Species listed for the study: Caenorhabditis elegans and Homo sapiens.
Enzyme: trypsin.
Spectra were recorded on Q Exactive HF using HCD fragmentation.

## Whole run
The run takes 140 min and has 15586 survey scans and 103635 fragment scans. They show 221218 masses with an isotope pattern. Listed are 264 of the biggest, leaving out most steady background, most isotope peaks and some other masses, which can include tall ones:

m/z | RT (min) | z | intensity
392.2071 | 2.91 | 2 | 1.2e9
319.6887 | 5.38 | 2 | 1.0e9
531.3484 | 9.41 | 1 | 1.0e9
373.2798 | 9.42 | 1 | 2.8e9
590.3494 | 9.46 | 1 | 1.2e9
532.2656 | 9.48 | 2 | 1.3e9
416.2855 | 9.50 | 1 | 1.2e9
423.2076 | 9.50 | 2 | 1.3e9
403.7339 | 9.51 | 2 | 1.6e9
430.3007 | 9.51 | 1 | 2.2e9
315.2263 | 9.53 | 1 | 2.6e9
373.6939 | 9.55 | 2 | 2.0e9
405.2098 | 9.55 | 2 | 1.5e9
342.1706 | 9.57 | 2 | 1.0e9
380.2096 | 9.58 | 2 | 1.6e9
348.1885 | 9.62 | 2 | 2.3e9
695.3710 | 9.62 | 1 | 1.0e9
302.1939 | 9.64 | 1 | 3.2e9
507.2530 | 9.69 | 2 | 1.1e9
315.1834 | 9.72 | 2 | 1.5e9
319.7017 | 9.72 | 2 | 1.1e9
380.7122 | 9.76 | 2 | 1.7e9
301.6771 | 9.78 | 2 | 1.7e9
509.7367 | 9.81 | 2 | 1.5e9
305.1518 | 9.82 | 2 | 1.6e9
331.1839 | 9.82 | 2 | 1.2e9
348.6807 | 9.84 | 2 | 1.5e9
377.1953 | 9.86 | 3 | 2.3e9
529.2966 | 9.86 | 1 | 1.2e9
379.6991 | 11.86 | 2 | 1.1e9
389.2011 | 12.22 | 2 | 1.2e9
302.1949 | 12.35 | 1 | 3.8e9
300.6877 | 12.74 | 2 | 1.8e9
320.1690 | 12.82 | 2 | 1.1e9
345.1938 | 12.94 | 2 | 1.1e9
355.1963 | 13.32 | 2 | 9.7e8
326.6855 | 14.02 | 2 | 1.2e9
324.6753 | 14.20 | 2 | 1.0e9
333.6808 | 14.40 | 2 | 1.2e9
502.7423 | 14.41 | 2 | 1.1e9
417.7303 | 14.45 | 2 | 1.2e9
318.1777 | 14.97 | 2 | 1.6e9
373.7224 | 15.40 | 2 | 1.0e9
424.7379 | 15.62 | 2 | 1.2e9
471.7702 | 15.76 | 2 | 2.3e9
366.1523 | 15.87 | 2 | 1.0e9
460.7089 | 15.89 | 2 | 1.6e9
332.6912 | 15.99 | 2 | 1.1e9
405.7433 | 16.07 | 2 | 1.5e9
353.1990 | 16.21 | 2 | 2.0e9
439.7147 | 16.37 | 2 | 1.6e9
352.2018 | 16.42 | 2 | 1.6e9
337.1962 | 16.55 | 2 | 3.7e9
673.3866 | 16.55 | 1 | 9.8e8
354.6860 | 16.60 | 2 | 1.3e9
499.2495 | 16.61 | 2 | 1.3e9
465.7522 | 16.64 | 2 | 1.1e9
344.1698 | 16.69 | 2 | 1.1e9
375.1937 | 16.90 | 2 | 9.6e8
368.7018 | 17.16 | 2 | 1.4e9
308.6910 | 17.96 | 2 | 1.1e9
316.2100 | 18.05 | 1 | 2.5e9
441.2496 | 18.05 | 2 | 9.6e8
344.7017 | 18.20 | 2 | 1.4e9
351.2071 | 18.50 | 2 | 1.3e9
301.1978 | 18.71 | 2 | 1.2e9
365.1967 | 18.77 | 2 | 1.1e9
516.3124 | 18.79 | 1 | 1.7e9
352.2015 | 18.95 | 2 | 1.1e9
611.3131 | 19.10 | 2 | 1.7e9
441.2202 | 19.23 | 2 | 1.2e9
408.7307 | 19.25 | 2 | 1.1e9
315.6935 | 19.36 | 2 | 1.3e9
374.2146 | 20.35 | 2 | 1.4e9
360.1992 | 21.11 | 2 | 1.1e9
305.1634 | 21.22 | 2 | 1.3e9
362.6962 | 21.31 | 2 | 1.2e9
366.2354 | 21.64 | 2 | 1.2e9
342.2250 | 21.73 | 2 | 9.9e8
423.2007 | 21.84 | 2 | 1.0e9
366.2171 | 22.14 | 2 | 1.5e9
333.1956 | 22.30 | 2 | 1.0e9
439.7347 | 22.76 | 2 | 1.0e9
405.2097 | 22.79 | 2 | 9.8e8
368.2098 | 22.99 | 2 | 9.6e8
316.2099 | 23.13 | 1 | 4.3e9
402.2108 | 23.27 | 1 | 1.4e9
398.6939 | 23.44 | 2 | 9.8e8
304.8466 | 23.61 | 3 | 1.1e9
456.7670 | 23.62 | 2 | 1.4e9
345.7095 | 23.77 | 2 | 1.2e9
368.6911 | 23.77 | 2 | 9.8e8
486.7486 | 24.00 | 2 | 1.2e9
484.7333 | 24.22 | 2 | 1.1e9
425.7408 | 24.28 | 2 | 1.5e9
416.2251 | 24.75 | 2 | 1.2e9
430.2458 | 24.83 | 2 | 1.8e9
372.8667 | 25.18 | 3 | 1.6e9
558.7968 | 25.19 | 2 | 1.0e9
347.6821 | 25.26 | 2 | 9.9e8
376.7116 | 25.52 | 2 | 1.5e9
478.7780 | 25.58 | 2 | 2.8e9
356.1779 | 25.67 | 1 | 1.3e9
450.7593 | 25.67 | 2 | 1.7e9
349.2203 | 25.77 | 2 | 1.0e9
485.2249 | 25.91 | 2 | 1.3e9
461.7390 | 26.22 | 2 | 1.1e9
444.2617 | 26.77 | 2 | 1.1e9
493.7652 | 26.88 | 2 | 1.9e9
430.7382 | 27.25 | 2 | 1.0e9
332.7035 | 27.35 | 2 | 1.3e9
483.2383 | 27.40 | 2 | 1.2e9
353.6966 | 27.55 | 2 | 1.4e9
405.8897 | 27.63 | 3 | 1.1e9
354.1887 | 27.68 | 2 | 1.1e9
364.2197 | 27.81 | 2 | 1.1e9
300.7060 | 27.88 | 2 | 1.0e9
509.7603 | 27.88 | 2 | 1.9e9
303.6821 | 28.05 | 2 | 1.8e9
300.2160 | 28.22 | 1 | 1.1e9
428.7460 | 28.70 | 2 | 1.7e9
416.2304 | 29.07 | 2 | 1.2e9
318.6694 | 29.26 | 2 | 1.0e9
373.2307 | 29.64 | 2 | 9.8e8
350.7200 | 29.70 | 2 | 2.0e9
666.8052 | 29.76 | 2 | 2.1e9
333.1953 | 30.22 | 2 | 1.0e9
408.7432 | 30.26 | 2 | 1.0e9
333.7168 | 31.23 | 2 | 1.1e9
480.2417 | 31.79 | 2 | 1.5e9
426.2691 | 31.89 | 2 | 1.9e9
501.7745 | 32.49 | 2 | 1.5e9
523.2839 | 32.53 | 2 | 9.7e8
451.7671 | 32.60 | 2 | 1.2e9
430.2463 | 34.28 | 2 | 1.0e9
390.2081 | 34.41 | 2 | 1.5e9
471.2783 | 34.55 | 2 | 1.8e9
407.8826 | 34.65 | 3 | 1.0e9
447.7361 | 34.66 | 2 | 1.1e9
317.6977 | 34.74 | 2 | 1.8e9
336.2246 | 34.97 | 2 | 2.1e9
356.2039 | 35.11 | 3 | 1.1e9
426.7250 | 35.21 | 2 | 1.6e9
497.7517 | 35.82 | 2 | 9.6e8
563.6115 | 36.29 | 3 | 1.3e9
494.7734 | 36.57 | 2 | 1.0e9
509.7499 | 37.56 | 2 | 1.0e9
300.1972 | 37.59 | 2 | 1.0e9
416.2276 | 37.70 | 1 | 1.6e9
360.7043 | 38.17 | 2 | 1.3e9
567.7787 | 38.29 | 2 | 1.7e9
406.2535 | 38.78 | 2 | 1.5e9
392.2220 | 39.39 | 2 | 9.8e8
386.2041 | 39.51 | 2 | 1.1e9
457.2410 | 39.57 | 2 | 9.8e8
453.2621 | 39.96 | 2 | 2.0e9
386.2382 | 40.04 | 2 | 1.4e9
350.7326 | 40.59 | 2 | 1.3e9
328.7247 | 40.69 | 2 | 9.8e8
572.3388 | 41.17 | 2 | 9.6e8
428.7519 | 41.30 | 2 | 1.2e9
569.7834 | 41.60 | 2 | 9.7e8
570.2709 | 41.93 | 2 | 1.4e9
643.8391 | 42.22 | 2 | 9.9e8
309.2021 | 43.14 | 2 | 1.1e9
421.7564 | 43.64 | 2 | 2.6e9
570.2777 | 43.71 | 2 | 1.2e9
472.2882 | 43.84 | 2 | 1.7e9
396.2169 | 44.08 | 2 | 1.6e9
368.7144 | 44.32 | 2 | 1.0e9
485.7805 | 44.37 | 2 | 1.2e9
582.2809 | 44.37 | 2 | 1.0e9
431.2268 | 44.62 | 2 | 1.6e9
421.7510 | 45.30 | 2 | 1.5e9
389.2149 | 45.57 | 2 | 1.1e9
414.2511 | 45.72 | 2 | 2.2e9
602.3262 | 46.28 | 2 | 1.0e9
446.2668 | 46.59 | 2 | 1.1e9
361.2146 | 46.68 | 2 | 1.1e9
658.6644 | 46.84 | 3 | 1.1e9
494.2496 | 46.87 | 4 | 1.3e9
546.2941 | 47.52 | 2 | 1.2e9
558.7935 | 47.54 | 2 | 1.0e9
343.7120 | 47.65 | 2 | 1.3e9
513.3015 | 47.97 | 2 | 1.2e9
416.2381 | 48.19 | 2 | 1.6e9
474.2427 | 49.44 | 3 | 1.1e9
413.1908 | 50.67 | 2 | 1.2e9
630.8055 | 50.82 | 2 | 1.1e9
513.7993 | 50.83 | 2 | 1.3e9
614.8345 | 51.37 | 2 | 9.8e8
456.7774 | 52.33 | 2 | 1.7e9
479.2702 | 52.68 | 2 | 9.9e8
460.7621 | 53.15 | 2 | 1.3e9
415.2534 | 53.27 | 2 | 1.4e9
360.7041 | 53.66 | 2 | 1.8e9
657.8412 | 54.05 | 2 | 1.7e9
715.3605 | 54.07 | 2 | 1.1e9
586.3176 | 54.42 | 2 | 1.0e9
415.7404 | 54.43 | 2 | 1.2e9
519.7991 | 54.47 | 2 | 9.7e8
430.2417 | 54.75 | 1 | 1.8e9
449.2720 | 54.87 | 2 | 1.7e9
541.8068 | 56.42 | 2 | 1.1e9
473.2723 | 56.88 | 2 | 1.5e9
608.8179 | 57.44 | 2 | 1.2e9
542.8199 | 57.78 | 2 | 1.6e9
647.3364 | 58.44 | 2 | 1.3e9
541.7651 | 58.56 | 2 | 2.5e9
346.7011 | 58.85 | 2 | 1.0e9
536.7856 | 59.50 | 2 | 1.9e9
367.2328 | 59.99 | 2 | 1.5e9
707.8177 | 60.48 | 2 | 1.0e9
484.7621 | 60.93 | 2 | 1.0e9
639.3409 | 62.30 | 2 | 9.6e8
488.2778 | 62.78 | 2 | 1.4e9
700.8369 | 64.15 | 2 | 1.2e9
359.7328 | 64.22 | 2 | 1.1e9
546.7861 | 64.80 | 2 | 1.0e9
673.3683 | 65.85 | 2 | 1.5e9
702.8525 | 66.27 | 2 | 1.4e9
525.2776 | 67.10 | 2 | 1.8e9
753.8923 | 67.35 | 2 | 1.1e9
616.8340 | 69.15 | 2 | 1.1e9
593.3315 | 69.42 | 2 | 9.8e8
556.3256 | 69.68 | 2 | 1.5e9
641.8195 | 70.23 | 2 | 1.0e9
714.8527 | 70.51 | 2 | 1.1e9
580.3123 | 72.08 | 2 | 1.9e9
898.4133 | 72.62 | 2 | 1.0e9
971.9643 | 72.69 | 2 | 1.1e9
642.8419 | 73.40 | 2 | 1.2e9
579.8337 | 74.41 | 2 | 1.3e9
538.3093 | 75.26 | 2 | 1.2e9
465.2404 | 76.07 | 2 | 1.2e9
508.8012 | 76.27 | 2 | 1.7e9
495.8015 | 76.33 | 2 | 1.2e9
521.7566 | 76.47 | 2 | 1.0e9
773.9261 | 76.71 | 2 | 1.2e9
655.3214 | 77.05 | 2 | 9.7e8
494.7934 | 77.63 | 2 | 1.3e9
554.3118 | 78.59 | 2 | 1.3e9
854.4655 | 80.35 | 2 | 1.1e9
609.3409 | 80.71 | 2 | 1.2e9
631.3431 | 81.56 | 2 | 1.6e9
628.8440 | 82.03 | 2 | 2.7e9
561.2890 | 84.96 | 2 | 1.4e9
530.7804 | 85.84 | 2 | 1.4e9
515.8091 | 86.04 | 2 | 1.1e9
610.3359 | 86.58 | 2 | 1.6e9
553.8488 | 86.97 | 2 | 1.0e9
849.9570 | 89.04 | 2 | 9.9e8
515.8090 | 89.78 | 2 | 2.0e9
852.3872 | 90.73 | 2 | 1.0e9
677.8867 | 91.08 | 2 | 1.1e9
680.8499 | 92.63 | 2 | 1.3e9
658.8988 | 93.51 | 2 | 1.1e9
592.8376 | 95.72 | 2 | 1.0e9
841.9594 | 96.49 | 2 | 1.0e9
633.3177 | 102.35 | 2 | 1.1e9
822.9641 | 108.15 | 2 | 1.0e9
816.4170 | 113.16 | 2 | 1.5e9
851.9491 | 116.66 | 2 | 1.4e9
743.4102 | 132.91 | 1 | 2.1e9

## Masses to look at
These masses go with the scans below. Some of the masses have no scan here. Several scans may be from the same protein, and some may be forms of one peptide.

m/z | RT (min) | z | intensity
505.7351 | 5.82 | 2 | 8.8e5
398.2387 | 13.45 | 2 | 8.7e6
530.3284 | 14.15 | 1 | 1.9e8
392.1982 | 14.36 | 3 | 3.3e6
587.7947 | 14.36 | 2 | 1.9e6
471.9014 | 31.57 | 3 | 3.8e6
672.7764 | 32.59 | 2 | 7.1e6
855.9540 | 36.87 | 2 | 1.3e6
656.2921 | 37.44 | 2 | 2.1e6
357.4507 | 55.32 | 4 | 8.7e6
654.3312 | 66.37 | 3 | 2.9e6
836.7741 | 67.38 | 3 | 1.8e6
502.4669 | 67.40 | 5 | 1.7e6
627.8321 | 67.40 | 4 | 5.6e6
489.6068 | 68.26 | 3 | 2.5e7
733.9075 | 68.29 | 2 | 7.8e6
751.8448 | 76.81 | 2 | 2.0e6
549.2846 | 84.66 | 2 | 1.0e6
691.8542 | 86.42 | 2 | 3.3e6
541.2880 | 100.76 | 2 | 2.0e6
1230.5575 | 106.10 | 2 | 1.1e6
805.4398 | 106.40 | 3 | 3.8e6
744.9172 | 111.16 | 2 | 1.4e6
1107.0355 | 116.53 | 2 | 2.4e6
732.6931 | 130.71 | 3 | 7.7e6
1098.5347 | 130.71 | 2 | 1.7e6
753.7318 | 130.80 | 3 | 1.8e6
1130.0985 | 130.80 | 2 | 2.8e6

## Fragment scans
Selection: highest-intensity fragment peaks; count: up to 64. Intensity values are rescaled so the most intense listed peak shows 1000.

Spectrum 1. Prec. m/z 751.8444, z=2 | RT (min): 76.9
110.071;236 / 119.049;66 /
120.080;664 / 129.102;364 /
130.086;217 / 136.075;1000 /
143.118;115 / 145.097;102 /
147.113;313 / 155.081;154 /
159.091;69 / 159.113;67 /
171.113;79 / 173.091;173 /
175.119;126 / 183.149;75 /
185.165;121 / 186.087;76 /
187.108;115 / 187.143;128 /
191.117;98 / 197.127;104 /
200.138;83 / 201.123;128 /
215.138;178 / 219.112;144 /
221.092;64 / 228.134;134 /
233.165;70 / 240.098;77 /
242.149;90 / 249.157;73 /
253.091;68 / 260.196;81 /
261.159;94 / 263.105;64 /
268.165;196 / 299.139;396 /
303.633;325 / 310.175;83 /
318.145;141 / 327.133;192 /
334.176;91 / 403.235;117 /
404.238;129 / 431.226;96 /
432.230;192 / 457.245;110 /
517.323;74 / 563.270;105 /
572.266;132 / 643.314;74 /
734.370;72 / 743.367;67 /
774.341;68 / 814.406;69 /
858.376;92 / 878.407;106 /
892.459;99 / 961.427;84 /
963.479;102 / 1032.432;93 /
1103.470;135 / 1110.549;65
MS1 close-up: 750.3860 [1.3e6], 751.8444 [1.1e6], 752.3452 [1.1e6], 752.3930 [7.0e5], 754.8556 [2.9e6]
Best candidate: ATLNAEEMADFYK, almost certain
From: Cytochrome c oxidase assembly factor 8 (COA8, Q96IL0, Homo sapiens)
Explained peaks: imm F = 120.080, y1-H2O = 129.102, y1-NH3 = 130.086, imm Y = 136.075, a2 = 145.097, y1 = 147.113, b2-H2O = 155.081, b2 = 173.091, b3-H2O = 268.165, y2 = 310.175, y3 = 457.245, y4 = 572.266, y5 = 643.314, y6 = 774.341, y8 = 1032.432, y9 = 1103.470

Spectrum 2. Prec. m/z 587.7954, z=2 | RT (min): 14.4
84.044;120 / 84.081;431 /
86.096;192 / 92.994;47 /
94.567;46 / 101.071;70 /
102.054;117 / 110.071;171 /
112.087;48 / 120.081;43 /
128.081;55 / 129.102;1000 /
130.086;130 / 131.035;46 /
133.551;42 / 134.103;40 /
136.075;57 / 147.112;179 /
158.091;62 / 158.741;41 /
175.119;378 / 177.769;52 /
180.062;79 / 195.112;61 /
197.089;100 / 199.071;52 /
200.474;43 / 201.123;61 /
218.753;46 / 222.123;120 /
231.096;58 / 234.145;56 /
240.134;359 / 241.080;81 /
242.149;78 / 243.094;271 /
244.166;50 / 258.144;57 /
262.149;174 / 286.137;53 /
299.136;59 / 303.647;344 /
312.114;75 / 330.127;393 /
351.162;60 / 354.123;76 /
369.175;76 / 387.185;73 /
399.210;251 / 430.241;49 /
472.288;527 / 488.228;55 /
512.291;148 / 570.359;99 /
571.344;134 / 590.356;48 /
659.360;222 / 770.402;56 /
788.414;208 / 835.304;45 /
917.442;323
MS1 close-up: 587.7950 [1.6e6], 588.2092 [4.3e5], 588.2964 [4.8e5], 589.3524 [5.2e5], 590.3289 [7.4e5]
Best candidate: EKEEFIHSR, almost certain
From: Cytochrome c oxidase assembly factor 8 (COA8, Q96IL0, Homo sapiens)
Explained peaks: imm E-H2O = 84.044, imm K-NH3 = 84.081, imm L/I = 86.096, a1 = 102.054, imm H = 110.071, imm R-NH3 = 112.087, imm F = 120.081, y1-NH3 = 158.091, y1 = 175.119, b2-H2O = 240.134, b2 = 258.144, y2 = 262.149, b3-H2O = 369.175, b3 = 387.185, y3 = 399.210, y4 = 512.291, y5 = 659.360, y6-H2O = 770.402, y6 = 788.414, y7 = 917.442

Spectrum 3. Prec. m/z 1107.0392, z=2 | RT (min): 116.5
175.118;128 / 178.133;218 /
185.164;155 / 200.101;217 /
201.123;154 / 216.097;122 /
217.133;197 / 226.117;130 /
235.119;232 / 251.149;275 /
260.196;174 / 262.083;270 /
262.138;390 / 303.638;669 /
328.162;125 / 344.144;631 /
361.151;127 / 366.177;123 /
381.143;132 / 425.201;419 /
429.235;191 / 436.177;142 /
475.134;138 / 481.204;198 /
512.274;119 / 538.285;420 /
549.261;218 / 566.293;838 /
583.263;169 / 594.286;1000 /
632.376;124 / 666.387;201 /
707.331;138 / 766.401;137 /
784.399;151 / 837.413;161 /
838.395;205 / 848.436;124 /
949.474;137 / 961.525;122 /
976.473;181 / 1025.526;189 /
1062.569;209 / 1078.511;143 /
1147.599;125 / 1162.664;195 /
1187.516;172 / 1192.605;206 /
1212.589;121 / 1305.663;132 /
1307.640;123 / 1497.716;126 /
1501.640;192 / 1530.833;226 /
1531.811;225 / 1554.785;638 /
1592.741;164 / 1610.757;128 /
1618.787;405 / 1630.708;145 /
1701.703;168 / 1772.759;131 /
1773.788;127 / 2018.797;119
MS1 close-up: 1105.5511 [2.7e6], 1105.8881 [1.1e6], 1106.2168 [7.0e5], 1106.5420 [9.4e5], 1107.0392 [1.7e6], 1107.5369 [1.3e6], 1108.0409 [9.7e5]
Best candidate: LDDIHPFYADLM[Oxidation]NILYDK selected as M+1, more likely than not
From: GTP-binding protein 4 (GTPBP4, Q9BZE4, Homo sapiens), if the peptide is right
Explained peaks: a2 = 201.123, y2 = 262.138, b3 = 344.144, int DIH = 366.177, y3 = 425.201, int DDIH = 481.204, y4 = 538.285, a5 = 566.293, b5 = 594.286, b7 = 838.395, y8-CH4SO = 961.525, y8 = 1025.526, y10-CH4SO = 1147.599, b10 = 1187.516, y13-CH4SO = 1554.785, y13 = 1618.787

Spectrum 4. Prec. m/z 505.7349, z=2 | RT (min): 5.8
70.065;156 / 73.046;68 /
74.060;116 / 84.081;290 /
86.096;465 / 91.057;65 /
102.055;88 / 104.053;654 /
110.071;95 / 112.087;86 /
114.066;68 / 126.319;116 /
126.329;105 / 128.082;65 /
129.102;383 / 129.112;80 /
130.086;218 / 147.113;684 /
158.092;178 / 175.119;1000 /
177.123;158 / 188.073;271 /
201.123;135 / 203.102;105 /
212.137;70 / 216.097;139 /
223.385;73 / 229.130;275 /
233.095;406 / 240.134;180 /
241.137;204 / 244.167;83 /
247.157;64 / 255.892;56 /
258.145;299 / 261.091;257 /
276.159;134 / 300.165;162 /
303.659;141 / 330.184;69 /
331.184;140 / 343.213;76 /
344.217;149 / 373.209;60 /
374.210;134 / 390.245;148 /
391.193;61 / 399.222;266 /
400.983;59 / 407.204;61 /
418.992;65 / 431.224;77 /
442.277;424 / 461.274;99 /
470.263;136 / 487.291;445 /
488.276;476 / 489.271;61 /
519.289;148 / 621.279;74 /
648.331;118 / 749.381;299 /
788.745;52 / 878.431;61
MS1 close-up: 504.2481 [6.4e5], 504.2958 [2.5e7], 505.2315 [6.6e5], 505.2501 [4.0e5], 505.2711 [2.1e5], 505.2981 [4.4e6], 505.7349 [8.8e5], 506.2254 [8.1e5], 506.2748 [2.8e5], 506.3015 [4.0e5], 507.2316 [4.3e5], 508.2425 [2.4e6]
Best candidate: METEESRK selected as M+1, almost certain
From: GTP-binding protein 4 (GTPBP4, Q9BZE4, Homo sapiens)
Explained peaks: imm T = 74.060, imm K-NH3 = 84.081, imm E = 102.055, imm M = 104.053, imm R-NH3 = 112.087, y1-H2O = 129.102, y1-NH3 = 130.086, y1 = 147.113, a2 = 233.095, b2 = 261.091, y3 = 390.245, y4 = 519.289, y5 = 648.331, y6 = 749.381, y7 = 878.431

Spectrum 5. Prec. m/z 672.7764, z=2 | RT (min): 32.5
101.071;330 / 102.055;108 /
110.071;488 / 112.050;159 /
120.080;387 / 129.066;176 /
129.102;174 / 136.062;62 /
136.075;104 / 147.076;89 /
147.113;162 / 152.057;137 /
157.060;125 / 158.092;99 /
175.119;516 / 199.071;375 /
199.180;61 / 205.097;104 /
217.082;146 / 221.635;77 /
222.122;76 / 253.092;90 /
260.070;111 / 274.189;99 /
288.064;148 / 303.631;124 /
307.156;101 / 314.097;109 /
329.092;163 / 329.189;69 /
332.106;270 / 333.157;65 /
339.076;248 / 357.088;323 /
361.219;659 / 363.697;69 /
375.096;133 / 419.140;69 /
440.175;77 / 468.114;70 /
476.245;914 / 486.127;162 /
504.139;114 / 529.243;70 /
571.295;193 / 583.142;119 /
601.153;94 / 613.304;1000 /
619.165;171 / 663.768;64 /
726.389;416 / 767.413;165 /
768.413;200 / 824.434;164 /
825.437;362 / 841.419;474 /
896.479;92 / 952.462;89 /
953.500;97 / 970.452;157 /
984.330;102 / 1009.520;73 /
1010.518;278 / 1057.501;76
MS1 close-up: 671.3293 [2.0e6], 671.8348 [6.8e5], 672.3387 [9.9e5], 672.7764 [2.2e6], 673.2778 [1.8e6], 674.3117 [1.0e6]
Best candidate: C[Pyro-carbamidomethyl]GSSEDLHDSVR, more likely than not
From: Hepatoma-derived growth factor-related protein 2 (HDGFL2, Q7Z4V5, Homo sapiens), if the peptide is right
Explained peaks: imm E = 102.055, imm H = 110.071, y1-NH3 = 158.092, y1 = 175.119, int SE-H2O = 199.071, int SE = 217.082, int HD = 253.092, a3 = 260.070, y2 = 274.189, b3 = 288.064, int SED-H2O = 314.097, int SED = 332.106, b4-H2O = 357.088, y3 = 361.219, y6++ = 363.697, b4 = 375.096, int SSED = 419.140, y4 = 476.245, b5-H2O = 486.127, b5 = 504.139, y9++ = 529.243, b6-H2O = 601.153, y5 = 613.304, b6 = 619.165, precursor-H2O++ = 663.768, y6 = 726.389, y7 = 841.419, y8 = 970.452, b9 = 984.330

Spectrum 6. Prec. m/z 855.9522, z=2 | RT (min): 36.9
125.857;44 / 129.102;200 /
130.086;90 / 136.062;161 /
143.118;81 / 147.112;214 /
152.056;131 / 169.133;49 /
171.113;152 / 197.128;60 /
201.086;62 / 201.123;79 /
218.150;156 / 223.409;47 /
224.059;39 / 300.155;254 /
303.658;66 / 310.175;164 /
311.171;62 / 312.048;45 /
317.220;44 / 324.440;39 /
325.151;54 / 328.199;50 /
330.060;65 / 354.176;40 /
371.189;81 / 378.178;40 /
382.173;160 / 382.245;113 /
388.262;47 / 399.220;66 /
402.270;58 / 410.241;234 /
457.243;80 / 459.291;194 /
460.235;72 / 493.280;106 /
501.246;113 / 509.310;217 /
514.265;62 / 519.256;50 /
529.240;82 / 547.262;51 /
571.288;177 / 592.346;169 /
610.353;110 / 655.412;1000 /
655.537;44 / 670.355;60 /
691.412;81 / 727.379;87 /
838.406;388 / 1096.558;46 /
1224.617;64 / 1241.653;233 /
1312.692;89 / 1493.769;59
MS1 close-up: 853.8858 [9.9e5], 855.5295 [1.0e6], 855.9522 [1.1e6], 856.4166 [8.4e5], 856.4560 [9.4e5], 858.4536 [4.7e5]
Best candidate: VAEVAPEERENVAVAK, almost certain
From: Splicing regulator SDE2 (SDE2, Q6IQ49, Homo sapiens)
Explained peaks: y1-H2O = 129.102, y1-NH3 = 130.086, a2 = 143.118, y1 = 147.112, b2 = 171.113, y2-NH3 = 201.123, y2 = 218.150, b3 = 300.155, y3 = 317.220, y4 = 388.262, b4 = 399.220, int EREN = 529.240, b10-NH3++ = 547.262, y11-NH3 = 1224.617, y11 = 1241.653, y12 = 1312.692, b14 = 1493.769

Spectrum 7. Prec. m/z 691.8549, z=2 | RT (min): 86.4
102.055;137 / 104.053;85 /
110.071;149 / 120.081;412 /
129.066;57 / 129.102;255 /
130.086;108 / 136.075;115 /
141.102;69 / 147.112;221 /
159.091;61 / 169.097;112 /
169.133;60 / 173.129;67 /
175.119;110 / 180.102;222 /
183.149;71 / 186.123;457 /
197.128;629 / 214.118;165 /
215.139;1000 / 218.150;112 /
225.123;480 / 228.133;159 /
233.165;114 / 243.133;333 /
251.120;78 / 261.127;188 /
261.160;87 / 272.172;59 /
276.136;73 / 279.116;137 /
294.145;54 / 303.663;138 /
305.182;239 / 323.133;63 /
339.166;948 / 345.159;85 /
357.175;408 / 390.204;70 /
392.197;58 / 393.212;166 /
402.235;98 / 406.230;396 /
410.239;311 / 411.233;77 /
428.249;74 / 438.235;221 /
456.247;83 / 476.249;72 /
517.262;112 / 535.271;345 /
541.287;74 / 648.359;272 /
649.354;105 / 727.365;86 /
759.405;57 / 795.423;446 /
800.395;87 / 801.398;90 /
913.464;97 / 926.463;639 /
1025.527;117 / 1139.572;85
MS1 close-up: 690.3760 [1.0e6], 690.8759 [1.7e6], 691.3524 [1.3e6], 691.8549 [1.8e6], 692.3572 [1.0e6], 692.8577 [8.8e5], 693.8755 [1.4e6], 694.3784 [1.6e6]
Best candidate: ELNVMFIETSAK selected as M+1, highly likely
From: Ras-related protein Rab-6A (RAB6A, P20340, Homo sapiens) (or a close relative)
Explained peaks: a1 = 102.055, imm M = 104.053, imm F = 120.081, y1-H2O = 129.102, y1-NH3 = 130.086, y1 = 147.112, int NV-CO = 186.123, int NV = 214.118, a2 = 215.139, y2 = 218.150, b2-H2O = 225.123, int LN = 228.133, int FI-CO = 233.165, b2 = 243.133, int MF-CO = 251.120, int FI = 261.160, int MF = 279.116, y3 = 305.182, b3-H2O = 339.166, int NVM = 345.159, b3 = 357.175, int FIE = 390.204, int MFI = 392.197, y4 = 406.230, a4 = 428.249, b4-H2O = 438.235, b4 = 456.247, y5-H2O = 517.262, y5 = 535.271, y6 = 648.359, y7 = 795.423, y8 = 926.463, y9 = 1025.527, y10 = 1139.572

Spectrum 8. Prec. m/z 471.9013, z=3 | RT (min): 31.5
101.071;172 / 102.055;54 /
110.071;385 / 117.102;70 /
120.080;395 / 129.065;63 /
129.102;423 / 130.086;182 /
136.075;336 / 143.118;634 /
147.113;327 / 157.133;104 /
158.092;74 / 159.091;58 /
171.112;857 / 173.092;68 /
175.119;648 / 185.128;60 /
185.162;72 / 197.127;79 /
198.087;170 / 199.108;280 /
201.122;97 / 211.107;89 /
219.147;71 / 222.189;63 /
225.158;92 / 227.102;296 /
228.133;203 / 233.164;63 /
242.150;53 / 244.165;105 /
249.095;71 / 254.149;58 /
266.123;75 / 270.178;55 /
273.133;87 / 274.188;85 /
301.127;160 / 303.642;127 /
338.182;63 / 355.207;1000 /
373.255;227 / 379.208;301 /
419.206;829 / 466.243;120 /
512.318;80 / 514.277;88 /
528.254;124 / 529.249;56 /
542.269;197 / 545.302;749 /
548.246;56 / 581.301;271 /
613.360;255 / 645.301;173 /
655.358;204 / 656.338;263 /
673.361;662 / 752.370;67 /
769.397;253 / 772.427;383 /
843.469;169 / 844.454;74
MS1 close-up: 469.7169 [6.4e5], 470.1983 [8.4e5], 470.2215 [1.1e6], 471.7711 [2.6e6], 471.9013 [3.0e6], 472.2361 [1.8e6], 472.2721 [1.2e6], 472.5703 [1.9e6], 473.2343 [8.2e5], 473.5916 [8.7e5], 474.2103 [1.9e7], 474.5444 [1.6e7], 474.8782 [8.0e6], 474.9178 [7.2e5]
Best candidate: LQHYINPEPM[Oxidation]R, almost certain
From: GPI-N-acetylgalactosamine transferase PGAP4 (PGAP4, Q9BRR3, Homo sapiens)
Explained peaks: imm Q = 101.071, imm E = 102.055, imm H = 110.071, imm Y = 136.075, y1-NH3 = 158.092, y1 = 175.119, b2 = 242.150, y3-CH4SO = 355.207, b3 = 379.208, y3 = 419.206, a4 = 514.277, int HYIN = 528.254, b4 = 542.269, y4 = 548.246, y5-CH4SO = 581.301, y5 = 645.301, b5 = 655.358, b6-NH3 = 752.370, b6 = 769.397

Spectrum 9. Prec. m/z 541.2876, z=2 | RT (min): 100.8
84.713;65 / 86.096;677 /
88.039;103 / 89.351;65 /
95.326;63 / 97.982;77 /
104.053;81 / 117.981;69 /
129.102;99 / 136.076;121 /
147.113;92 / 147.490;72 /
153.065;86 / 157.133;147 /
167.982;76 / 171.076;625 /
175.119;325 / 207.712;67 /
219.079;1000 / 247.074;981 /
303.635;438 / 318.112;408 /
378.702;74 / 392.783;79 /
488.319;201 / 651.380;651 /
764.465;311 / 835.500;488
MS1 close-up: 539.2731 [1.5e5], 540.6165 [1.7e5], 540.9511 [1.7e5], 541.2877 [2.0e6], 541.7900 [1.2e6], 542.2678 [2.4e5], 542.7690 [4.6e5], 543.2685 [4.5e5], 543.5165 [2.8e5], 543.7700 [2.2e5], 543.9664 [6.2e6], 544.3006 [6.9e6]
Best candidate: DMALYSLLR, almost certain
From: GPI-N-acetylgalactosamine transferase PGAP4 (PGAP4, Q9BRR3, Homo sapiens)
Explained peaks: imm L/I = 86.096, a1 = 88.039, imm M = 104.053, imm Y = 136.076, y1 = 175.119, a2 = 219.079, b2 = 247.074, b3 = 318.112, y4 = 488.319, y5 = 651.380, y6 = 764.465, y7 = 835.500

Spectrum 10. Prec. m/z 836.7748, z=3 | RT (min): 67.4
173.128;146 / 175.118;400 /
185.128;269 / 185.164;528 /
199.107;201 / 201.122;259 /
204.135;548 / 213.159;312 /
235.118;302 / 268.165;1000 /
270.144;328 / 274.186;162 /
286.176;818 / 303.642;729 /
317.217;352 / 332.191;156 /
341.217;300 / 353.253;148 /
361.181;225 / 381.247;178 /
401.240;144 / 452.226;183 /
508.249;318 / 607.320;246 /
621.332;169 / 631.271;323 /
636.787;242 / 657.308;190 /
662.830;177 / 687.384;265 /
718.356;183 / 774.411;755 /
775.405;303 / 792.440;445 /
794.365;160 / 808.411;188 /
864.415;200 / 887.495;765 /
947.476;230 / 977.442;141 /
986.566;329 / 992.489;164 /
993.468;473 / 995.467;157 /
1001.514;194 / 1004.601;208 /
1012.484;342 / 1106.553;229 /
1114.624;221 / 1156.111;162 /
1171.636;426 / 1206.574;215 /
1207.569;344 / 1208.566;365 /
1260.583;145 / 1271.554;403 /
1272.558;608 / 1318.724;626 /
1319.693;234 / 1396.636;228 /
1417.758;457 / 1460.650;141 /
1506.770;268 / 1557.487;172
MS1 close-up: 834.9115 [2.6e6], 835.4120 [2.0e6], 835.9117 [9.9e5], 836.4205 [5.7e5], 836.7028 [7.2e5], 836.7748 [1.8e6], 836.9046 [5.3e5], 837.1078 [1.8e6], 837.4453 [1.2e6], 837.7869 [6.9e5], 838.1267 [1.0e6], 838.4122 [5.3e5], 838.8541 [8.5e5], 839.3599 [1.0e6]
Best candidate: PTPHLDGHHVVFGQVISGQEVVR, almost certain
From: Peptidyl-prolyl cis-trans isomerase G (PPIG, Q13427, Homo sapiens)
Explained peaks: y1 = 175.118, b2 = 199.107, a3 = 268.165, y2 = 274.186, int QVI = 341.217, int PHLDGH = 657.308, y6 = 687.384, b7 = 718.356, y7 = 774.411, y8 = 887.495, y9 = 986.566, b9 = 992.489, y10 = 1114.624, y11 = 1171.636, y12 = 1318.724, y13 = 1417.758

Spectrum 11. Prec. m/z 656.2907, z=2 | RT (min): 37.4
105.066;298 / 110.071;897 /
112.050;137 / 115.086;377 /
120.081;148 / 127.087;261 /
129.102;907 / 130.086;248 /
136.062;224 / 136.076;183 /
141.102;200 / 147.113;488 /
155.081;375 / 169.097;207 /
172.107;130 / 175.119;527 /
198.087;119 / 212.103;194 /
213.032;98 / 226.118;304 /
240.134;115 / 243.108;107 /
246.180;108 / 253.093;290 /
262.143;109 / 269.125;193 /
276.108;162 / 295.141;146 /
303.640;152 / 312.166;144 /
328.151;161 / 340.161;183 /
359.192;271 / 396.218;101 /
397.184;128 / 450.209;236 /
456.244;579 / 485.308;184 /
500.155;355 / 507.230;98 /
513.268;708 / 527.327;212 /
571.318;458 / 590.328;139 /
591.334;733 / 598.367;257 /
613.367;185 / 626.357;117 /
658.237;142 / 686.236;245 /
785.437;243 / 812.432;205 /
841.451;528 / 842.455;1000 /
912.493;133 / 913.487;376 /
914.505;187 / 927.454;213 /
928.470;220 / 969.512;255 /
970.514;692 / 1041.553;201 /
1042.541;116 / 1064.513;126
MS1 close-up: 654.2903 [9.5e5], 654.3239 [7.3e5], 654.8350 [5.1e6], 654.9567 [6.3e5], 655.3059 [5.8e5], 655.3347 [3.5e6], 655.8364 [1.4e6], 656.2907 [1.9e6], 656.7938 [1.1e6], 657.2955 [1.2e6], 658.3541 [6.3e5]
Best candidate: SC[Carbamidomethyl]HDWIGPPDK, almost certain
From: Cytochrome c oxidase assembly factor 8 (COA8, Q96IL0, Homo sapiens)
Explained peaks: imm H = 110.071, y1-H2O = 129.102, y1-NH3 = 130.086, y1 = 147.113, y2 = 262.143, y3 = 359.192, y4 = 456.244, b4 = 500.155, y5 = 513.268, y6 = 626.357, a5 = 658.237, b5 = 686.236, y7 = 812.432, y8 = 927.454, y9 = 1064.513
Likely interfering peptide: GGGPAGAGGEAPAALR, 2+, precursor 654.84. Ions: y1 = 175.119, b4 = 269.125, b5 = 340.161, b6 = 397.184, y5 = 527.327, y6 = 598.367, y9 = 841.451, y10 = 912.493, y11 = 969.512

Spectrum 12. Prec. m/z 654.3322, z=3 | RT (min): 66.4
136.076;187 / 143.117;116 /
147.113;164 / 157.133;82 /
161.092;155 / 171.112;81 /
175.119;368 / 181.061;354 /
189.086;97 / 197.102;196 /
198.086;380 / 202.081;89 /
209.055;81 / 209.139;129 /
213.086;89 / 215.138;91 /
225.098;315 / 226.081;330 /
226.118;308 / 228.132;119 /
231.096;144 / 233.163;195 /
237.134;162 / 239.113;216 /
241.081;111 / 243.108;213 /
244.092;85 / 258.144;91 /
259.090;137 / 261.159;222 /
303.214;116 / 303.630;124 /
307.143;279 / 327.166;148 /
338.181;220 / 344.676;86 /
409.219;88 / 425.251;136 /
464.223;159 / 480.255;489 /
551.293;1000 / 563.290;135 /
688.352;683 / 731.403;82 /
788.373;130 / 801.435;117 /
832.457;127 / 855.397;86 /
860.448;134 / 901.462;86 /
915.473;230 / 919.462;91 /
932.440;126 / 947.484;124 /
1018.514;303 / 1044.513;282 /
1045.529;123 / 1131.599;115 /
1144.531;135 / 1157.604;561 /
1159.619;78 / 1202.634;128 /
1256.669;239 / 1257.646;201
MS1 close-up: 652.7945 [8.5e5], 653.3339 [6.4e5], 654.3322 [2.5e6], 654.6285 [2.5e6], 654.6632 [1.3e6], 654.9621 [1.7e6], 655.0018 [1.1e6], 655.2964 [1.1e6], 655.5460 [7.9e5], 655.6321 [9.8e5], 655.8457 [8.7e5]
Best candidate: EELNSSVAIADTALEDRK, highly likely
From: S1 RNA-binding domain-containing protein 1 (SRBD1, Q8N5C6, Homo sapiens)
Explained peaks: y1 = 147.113, a2 = 231.096, b2-H2O = 241.081, b2 = 259.090, y2 = 303.214, y6 = 731.403, y7 = 832.457, y8 = 947.484, y9 = 1018.514, y10 = 1131.599, y11 = 1202.634

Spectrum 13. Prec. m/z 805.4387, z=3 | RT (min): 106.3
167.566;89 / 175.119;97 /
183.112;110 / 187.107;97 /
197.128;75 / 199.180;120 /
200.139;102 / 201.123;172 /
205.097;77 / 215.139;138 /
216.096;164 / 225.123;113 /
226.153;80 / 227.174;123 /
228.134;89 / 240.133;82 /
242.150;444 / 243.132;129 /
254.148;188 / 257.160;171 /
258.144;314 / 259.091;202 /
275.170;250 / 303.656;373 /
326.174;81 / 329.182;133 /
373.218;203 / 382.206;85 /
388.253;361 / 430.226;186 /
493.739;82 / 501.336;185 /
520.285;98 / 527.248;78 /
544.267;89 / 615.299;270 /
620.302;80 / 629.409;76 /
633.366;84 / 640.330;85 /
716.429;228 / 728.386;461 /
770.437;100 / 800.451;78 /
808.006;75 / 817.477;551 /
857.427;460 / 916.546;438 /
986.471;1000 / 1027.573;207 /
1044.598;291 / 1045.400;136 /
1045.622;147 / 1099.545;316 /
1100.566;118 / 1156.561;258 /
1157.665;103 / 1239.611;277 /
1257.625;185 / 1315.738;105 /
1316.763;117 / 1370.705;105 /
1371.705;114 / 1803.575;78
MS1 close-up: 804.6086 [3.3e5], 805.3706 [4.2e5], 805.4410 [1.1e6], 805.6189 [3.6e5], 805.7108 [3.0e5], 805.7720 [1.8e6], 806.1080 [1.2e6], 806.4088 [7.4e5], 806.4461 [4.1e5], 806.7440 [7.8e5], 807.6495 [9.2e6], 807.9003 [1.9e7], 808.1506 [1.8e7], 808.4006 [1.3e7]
Best candidate: RC[Carbamidomethyl]LNALEELGTLQVTSQILQK, almost certain
From: Hepatoma-derived growth factor-related protein 2 (HDGFL2, Q7Z4V5, Homo sapiens)
Explained peaks: int VT-H2O = 183.112, int TL-H2O = 197.128, int IL-CO = 199.180, int LN-CO = 200.139, int VT = 201.123, int TL = 215.139, int SQ = 216.096, int LE-H2O = 225.123, int IL = 227.174, int LN = 228.134, int LQ = 242.150, int LE = 243.132, y2-H2O = 257.160, y2-NH3 = 258.144, int EE = 259.091, y2 = 275.170, int QVT = 329.182, y3 = 388.253, b3 = 430.226, b8++ = 493.739, y4 = 501.336, b4-NH3 = 527.248, b4 = 544.267, b5 = 615.299, b11-H2O++ = 620.302, y5 = 629.409, y6 = 716.429, b6 = 728.386, y14-H2O++ = 770.437, y7-NH3 = 800.451, y7 = 817.477, b7 = 857.427, y8 = 916.546, b8 = 986.471, y9-NH3 = 1027.573, y9 = 1044.598, b9 = 1099.545, b10 = 1156.561, b11-H2O = 1239.611, b11 = 1257.625, y12 = 1315.738, b12 = 1370.705, b12 isotope = 1371.705

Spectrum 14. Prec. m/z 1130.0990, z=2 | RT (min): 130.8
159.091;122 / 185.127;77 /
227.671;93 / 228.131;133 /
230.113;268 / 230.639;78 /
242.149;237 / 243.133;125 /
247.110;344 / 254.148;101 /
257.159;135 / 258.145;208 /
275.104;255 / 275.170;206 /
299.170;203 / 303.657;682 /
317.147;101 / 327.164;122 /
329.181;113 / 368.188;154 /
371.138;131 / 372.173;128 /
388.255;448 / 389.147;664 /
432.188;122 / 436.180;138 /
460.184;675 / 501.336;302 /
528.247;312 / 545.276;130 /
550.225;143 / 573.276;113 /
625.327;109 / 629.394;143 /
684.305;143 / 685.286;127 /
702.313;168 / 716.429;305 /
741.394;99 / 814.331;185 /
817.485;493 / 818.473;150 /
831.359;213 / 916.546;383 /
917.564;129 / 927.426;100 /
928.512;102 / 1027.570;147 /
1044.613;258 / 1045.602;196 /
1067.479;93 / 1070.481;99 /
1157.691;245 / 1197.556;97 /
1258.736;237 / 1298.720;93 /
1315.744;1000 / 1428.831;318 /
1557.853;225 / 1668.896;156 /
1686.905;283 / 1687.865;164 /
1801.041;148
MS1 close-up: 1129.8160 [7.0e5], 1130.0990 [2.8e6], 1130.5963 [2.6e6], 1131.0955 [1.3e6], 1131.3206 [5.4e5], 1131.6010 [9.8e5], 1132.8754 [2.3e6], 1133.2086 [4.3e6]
Compared with scan 13, the neutral mass is about 155.11 Da lighter. The peaks in common include scan 13's y3, y4, y5, y6, y7, y8, y9 and y12. Shifted by that mass: scan 13's b4 to 389.147 (b3 here), b5 to 460.184 (b4 here), b6 to 573.276 (b5 here), b7 to 702.313 (b6 here), b8 to 831.359 (b7 here).
Best candidate: C[Carbamidomethyl]LN[Deamidated]ALEELGTLQVTSQILQK, highly likely
From: Hepatoma-derived growth factor-related protein 2 (HDGFL2, Q7Z4V5, Homo sapiens)
Explained peaks: int AL = 185.127, int LQ = 242.149, int LE = 243.133, y2-H2O = 257.159, y2-NH3 = 258.145, y2 = 275.170, int TSQ = 317.147, int QVT = 329.181, b3-H2O = 371.138, int LEE = 372.173, y3 = 388.255, b3 = 389.147, a4 = 432.188, b4 = 460.184, y4 = 501.336, a5 = 545.276, b5 = 573.276, y5 = 629.394, b6-H2O = 684.305, b6-NH3 = 685.286, b6 = 702.313, y6 = 716.429, b7-NH3 = 814.331, y7 = 817.485, b7 = 831.359, y8 = 916.546, b8-NH3 = 927.426, y9-NH3 = 1027.570, y9 = 1044.613, y10 = 1157.691, y11 = 1258.736, y12-NH3 = 1298.720, y12 = 1315.744, y13 = 1428.831, y15-H2O = 1668.896, y15 = 1686.905

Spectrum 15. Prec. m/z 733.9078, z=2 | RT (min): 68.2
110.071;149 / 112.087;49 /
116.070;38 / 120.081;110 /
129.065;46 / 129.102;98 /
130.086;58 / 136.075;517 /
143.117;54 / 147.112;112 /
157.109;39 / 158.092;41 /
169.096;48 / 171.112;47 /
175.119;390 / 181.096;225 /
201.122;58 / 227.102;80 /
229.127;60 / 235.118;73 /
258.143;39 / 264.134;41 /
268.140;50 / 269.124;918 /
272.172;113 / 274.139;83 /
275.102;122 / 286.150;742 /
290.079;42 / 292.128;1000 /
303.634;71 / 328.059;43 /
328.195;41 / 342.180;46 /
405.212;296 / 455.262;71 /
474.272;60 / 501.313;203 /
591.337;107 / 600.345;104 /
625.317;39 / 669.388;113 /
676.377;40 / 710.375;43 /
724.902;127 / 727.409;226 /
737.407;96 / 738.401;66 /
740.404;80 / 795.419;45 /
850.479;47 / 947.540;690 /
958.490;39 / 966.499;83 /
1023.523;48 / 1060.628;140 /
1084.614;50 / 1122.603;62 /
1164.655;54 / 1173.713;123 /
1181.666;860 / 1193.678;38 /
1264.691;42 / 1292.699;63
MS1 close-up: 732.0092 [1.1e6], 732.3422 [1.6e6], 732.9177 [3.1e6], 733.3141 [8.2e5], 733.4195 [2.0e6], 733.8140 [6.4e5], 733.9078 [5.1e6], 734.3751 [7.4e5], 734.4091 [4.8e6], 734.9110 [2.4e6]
Best candidate: ERPPFIPEGVVAR, almost certain
From: GTP-binding protein 4 (GTPBP4, Q9BZE4, Homo sapiens)
Explained peaks: imm R-NH3 = 112.087, imm F = 120.081, int VA-CO = 143.117, y1-H2O = 157.109, y1-NH3 = 158.092, int VA = 171.112, y1 = 175.119, int PE = 227.102, y2-NH3 = 229.127, b2-H2O = 268.140, b2-NH3 = 269.124, b2 = 286.150, y3-NH3 = 328.195, int PPF = 342.180, int PPFI = 455.262, y5 = 501.313, y11++ = 591.337, y12++ = 669.388, y7-NH3 = 710.375, precursor-H2O++ = 724.902, y7 = 727.409, b6 = 740.404, b8 = 966.499, b9 = 1023.523, y10 = 1084.614, b10 = 1122.603, y11 = 1181.666, b12 = 1292.699

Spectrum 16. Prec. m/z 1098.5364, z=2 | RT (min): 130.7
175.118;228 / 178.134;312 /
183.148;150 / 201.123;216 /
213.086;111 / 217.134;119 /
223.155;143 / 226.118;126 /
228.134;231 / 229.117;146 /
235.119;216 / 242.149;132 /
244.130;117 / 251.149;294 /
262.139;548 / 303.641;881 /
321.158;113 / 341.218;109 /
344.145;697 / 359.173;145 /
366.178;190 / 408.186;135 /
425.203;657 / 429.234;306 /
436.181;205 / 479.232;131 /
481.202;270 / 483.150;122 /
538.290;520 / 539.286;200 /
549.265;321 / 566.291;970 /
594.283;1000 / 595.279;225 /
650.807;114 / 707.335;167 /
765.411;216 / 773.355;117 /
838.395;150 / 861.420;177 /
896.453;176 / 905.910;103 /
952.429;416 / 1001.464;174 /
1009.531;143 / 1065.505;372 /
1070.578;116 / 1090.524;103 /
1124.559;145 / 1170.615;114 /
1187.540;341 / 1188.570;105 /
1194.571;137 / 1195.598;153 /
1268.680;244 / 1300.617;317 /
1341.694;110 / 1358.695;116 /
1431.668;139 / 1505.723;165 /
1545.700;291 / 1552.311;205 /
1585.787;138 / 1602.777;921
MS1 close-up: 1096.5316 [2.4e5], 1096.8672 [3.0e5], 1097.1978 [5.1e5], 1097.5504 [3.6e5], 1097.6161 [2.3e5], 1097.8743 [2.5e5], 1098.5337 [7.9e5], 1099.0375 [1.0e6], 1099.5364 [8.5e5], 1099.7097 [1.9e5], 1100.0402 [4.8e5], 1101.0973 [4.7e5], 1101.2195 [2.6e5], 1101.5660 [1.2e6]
Best candidate: LDDIHPFYADLMNILYDK, almost certain
From: GTP-binding protein 4 (GTPBP4, Q9BZE4, Homo sapiens)
Explained peaks: a2 = 201.123, int IH-CO = 223.155, int NI = 228.134, b2 = 229.117, int HP = 235.119, y2-H2O = 244.130, int IH = 251.149, y2 = 262.139, int NIL = 341.218, b3 = 344.145, int LMN = 359.173, int DIH = 366.178, y3 = 425.203, int DDIH = 481.202, y4 = 538.290, a5 = 566.291, b5 = 594.283, b11++ = 650.807, b12-H2O++ = 707.335, y6 = 765.411, b13++ = 773.355, b7 = 838.395, y14-H2O++ = 861.420, y7 = 896.453, b8 = 1001.464, y8 = 1009.531, y9 = 1124.559, b10 = 1187.540, y10 = 1195.598, b11 = 1300.617, b12 = 1431.668, y12 = 1505.723, b13 = 1545.700, y13 = 1602.777

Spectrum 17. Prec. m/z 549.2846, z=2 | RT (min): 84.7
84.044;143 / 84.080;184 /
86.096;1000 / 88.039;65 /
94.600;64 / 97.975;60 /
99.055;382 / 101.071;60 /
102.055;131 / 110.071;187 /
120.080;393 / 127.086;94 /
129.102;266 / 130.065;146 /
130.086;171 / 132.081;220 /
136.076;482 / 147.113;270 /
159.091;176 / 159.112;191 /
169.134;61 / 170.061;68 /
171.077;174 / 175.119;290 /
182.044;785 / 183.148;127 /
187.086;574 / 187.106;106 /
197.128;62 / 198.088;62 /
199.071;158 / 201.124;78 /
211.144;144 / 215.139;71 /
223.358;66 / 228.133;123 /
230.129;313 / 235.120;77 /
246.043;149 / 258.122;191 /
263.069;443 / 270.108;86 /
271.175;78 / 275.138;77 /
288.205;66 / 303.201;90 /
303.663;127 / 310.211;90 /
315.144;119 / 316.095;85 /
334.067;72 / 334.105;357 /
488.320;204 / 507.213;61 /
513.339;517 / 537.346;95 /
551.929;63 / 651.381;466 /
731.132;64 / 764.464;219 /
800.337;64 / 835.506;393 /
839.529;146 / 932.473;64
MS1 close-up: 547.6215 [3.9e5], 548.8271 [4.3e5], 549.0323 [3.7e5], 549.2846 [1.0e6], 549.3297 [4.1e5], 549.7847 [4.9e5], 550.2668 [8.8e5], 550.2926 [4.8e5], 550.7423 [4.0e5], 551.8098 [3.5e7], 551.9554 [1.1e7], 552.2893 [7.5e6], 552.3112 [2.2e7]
Compared with scan 9, the neutral mass is about 15.99 Da heavier. Shared peaks include that scan's y1, y4, y5, y6 and y7. Shifted by that mass: scan 9's b2 to 263.069, b3 to 334.105.
Best candidate: DM[Oxidation]ALYSLLR, almost certain
From: GPI-N-acetylgalactosamine transferase PGAP4 (PGAP4, Q9BRR3, Homo sapiens)
Explained peaks: imm L/I = 86.096, a1 = 88.039, imm Y = 136.076, y1 = 175.119, b2-CH4SO = 199.071, b2 = 263.069, b3-CH4SO = 270.108, y2-NH3 = 271.175, y2 = 288.205, b3-H2O = 316.095, b3 = 334.105, y4 = 488.320, y5 = 651.381, y6 = 764.464, y7 = 835.506

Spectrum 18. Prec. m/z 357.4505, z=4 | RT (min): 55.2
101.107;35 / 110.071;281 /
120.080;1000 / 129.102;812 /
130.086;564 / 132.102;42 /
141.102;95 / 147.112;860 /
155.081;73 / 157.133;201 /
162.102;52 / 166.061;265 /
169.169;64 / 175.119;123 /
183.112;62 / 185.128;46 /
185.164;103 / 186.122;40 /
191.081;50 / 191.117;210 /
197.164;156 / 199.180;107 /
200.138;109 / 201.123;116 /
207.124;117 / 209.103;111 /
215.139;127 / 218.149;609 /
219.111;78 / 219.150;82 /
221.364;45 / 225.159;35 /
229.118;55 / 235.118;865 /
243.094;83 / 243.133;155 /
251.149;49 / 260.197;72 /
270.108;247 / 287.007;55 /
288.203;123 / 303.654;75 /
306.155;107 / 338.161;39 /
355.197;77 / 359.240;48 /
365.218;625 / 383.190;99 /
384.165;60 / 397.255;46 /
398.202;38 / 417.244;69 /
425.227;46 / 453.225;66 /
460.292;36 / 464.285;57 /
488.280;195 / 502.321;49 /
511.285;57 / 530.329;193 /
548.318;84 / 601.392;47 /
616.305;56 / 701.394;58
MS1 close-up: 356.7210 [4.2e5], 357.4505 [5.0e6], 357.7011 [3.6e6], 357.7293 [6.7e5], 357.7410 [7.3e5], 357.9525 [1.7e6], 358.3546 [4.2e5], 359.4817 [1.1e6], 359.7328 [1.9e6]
Best candidate: PHAFKPGDLVFAK, almost certain
From: Hepatoma-derived growth factor-related protein 2 (HDGFL2, Q7Z4V5, Homo sapiens)
Explained peaks: imm K = 101.107, imm H = 110.071, imm F = 120.080, y1-H2O = 129.102, y1-NH3 = 130.086, y1 = 147.112, int PG = 155.081, y3++ = 183.112, int AF-CO = 191.117, y2-H2O = 200.138, y2-NH3 = 201.123, a2 = 207.124, int HA = 209.103, y2 = 218.149, int AF = 219.111, int DL = 229.118, b2 = 235.118, int PGD = 270.108, b3 = 306.155, y3 = 365.218, int PGDL = 383.190, int KPGD = 398.202, a4 = 425.227, b4 = 453.225, y4 = 464.285

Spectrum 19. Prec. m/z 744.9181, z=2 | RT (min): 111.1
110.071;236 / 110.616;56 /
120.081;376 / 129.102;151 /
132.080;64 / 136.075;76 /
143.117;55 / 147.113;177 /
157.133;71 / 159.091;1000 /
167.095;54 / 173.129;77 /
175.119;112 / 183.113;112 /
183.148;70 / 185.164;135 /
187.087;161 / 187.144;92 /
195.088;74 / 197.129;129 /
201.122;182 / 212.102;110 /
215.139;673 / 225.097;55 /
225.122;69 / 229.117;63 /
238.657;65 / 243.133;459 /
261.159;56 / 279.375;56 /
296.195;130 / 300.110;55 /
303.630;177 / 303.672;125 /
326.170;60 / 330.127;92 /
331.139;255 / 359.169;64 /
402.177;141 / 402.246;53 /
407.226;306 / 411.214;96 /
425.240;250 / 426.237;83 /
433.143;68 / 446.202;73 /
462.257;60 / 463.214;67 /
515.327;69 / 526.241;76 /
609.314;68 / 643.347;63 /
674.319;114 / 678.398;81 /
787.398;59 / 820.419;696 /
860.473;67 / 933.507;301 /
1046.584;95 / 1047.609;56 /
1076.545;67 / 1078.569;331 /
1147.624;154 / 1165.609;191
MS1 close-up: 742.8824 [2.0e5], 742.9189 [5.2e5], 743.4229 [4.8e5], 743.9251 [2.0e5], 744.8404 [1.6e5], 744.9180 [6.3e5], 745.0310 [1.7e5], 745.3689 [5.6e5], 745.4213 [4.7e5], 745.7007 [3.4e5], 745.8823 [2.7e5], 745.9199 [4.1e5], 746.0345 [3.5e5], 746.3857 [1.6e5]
Best candidate: ELVTIIPNFSLDK, almost certain
From: DNA replication complex GINS protein PSF2 (GINS2, Q9Y248, Homo sapiens)
Explained peaks: imm F = 120.081, y1-H2O = 129.102, y1 = 147.113, a2 = 215.139, b2-H2O = 225.122, b2 = 243.133, int PNF = 359.169, b4-H2O = 425.240, int PNFS = 446.202, y4 = 462.257, int FSLD = 463.214, y5 = 609.314, y7 = 820.419, y8 = 933.507, y9 = 1046.584, y10 = 1147.624
Likely interfering peptide: SGWAIDPFGHSPTMAYLLNR, 3+, precursor 745.03. Ions: y1 = 175.119, b3 = 331.139, b4 = 402.177, y3 = 402.246, y4 = 515.327, y9 = 1078.569

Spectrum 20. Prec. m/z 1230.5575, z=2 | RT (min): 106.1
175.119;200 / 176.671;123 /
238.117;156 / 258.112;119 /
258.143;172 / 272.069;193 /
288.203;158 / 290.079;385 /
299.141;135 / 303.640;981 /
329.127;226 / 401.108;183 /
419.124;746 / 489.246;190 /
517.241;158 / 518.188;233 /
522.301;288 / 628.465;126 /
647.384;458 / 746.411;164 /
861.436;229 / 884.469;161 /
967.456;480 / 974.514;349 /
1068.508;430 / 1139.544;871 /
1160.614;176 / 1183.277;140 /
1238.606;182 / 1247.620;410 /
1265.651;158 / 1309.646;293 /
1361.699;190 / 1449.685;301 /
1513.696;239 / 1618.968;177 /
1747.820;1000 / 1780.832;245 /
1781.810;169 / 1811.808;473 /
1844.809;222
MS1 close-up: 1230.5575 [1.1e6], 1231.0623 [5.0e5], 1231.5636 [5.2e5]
Best candidate: VSC[Carbamidomethyl]LGVTDDGM[Oxidation]AVATGSWDSFLR, almost certain
From: Guanine nucleotide-binding protein subunit beta-4 (GNB4, Q9HAV0, Homo sapiens)
Explained peaks: y1 = 175.119, int GVT = 258.143, y2 = 288.203, b3-H2O = 329.127, a5 = 489.246, b5 = 517.241, y4 = 522.301, y8 = 967.456, y9 = 1068.508, y10 = 1139.544, y11 = 1238.606, y12 = 1309.646, y14 = 1513.696, y17 = 1844.809

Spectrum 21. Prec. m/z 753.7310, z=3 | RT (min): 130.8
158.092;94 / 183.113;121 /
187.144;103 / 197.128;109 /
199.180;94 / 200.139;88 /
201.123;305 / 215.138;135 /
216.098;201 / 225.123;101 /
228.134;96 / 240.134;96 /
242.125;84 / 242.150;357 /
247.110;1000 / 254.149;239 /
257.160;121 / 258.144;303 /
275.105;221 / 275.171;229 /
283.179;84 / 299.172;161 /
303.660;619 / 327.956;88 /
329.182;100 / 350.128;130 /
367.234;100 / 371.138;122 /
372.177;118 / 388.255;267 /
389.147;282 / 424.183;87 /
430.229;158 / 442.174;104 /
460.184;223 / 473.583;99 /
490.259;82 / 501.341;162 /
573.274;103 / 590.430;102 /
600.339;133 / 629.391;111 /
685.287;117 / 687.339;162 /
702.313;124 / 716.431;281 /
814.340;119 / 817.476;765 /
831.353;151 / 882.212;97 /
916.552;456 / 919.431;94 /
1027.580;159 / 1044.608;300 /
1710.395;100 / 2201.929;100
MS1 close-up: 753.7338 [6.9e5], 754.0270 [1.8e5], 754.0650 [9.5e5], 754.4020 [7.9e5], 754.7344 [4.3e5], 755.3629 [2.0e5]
The same neutral mass as scan 14, at another charge and at about the same time. Recurring here: that scan's y2, y3, y4, y5, y6, y7, y8 and y9.
Best candidate: C[Carbamidomethyl]LN[Deamidated]ALEELGTLQVTSQILQK, more likely than not
From: Hepatoma-derived growth factor-related protein 2 (HDGFL2, Q7Z4V5, Homo sapiens), if the peptide is right
Explained peaks: int VT-H2O = 183.113, int TL-CO = 187.144, int TL-H2O = 197.128, int QV-CO = 200.139, int VT = 201.123, int TL = 215.138, int SQ = 216.098, int QV = 228.134, int LQ = 242.150, y2-H2O = 257.160, y2-NH3 = 258.144, y2 = 275.171, int QVT = 329.182, b3-H2O = 371.138, int LEE = 372.177, y3 = 388.255, b3 = 389.147, int TSQI = 430.229, b4-H2O = 442.174, b4 = 460.184, y4 = 501.341, b5 = 573.274, y5 = 629.391, b6-NH3 = 685.287, b6 = 702.313, y6 = 716.431, b7-NH3 = 814.340, y7 = 817.476, b7 = 831.353, y8 = 916.552, y9-NH3 = 1027.580, y9 = 1044.608

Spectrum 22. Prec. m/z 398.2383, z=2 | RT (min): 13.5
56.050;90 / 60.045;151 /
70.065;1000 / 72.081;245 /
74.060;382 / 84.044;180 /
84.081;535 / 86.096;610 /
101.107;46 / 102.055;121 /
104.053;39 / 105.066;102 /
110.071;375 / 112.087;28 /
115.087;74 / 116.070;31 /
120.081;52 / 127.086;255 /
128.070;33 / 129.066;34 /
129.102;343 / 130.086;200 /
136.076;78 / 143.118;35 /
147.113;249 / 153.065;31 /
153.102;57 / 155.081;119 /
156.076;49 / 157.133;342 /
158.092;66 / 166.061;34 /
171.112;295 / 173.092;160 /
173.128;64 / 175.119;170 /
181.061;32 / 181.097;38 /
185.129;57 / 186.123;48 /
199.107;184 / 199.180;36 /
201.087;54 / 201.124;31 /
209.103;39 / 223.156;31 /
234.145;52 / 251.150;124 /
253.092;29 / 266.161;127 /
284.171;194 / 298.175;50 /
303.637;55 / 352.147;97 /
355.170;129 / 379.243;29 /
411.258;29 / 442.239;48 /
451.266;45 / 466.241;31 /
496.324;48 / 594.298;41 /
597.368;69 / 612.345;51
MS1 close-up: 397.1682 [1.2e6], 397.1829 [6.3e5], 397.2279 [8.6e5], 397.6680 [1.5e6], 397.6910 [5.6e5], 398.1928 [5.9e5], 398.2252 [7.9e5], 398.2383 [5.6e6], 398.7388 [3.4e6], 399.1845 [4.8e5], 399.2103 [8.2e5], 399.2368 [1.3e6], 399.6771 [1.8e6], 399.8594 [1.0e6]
Best candidate: TPTVIHK, highly likely
From: GTP-binding protein 4 (GTPBP4, Q9BZE4, Homo sapiens)
Explained peaks: imm P = 70.065, imm V = 72.081, a1 = 74.060, imm K-NH3 = 84.081, imm L/I = 86.096, imm K = 101.107, imm H = 110.071, y1-H2O = 129.102, y1-NH3 = 130.086, y1 = 147.113, a2 = 171.112, int TV-CO = 173.128, b2-H2O = 181.097, b2 = 199.107, int TV = 201.124, int IH-CO = 223.156, int IH = 251.150, y2-H2O = 266.161, y2 = 284.171, int PTV = 298.175, y3-H2O = 379.243, int PTVI = 411.258, int TVIH = 451.266, y4 = 496.324, y5 = 597.368

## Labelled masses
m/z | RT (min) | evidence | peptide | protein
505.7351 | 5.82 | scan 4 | METEESRK selected as M+1 | GTPBP4
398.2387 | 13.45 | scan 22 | TPTVIHK | GTPBP4
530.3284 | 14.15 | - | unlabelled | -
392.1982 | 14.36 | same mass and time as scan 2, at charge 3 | EKEEFIHSR | COA8
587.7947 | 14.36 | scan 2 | EKEEFIHSR | COA8
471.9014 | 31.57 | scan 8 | LQHYINPEPM[Oxidation]R | PGAP4
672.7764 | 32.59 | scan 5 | C[Pyro-carbamidomethyl]GSSEDLHDSVR (uncertain) | HDGFL2, if the peptide is right
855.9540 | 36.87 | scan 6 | VAEVAPEERENVAVAK | SDE2
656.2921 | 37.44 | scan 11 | SC[Carbamidomethyl]HDWIGPPDK | COA8
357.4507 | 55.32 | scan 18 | PHAFKPGDLVFAK | HDGFL2
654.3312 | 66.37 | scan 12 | EELNSSVAIADTALEDRK | SRBD1
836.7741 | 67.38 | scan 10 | PTPHLDGHHVVFGQVISGQEVVR | PPIG
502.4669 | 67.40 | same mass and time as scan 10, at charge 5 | PTPHLDGHHVVFGQVISGQEVVR | PPIG
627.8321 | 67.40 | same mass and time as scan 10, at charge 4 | PTPHLDGHHVVFGQVISGQEVVR | PPIG
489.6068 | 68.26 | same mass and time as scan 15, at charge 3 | ERPPFIPEGVVAR | GTPBP4
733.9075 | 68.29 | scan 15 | ERPPFIPEGVVAR | GTPBP4
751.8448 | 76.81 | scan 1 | ATLNAEEMADFYK | COA8
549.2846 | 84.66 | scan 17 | DM[Oxidation]ALYSLLR | PGAP4
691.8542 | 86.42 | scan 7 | ELNVMFIETSAK selected as M+1 | RAB6A (or a close relative)
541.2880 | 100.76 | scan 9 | DMALYSLLR | PGAP4
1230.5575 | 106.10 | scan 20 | VSC[Carbamidomethyl]LGVTDDGM[Oxidation]AVATGSWDSFLR | GNB4
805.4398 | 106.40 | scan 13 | RC[Carbamidomethyl]LNALEELGTLQVTSQILQK | HDGFL2
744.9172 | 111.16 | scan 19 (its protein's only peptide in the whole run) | ELVTIIPNFSLDK | GINS2 (rests on one peptide)
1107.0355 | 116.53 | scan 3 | LDDIHPFYADLM[Oxidation]NILYDK selected as M+1 (uncertain) | GTPBP4, if the peptide is right
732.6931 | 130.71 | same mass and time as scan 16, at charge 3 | LDDIHPFYADLMNILYDK | GTPBP4
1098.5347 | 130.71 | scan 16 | LDDIHPFYADLMNILYDK | GTPBP4
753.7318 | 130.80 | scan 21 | C[Carbamidomethyl]LN[Deamidated]ALEELGTLQVTSQILQK (uncertain) | HDGFL2, if the peptide is right
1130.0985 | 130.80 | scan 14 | C[Carbamidomethyl]LN[Deamidated]ALEELGTLQVTSQILQK | HDGFL2

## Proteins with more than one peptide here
- Scans 1, 2 and 11: 3 peptides of Cytochrome c oxidase assembly factor 8 (COA8, Q96IL0, Homo sapiens). These scans cover residues 64-74, 121-129 and 145-157 of its 206 residues.
- Scans 4, 15, 16 and 22: 4 peptides of GTP-binding protein 4 (GTPBP4, Q9BZE4, Homo sapiens). These scans cover residues 30-36, 72-89, 372-384 and 388-395 of its 634 residues. Scan 3 may belong here too.
- Scans 8, 9 and 17: 2 peptides of GPI-N-acetylgalactosamine transferase PGAP4 (PGAP4, Q9BRR3, Homo sapiens). These scans cover residues 251-261 and 363-371 of its 403 residues.
- Scans 13, 14 and 18: 3 peptides of Hepatoma-derived growth factor-related protein 2 (HDGFL2, Q7Z4V5, Homo sapiens). These scans cover residues 2-14 and 495-515 of its 671 residues. Scans 5 and 21 may belong here too.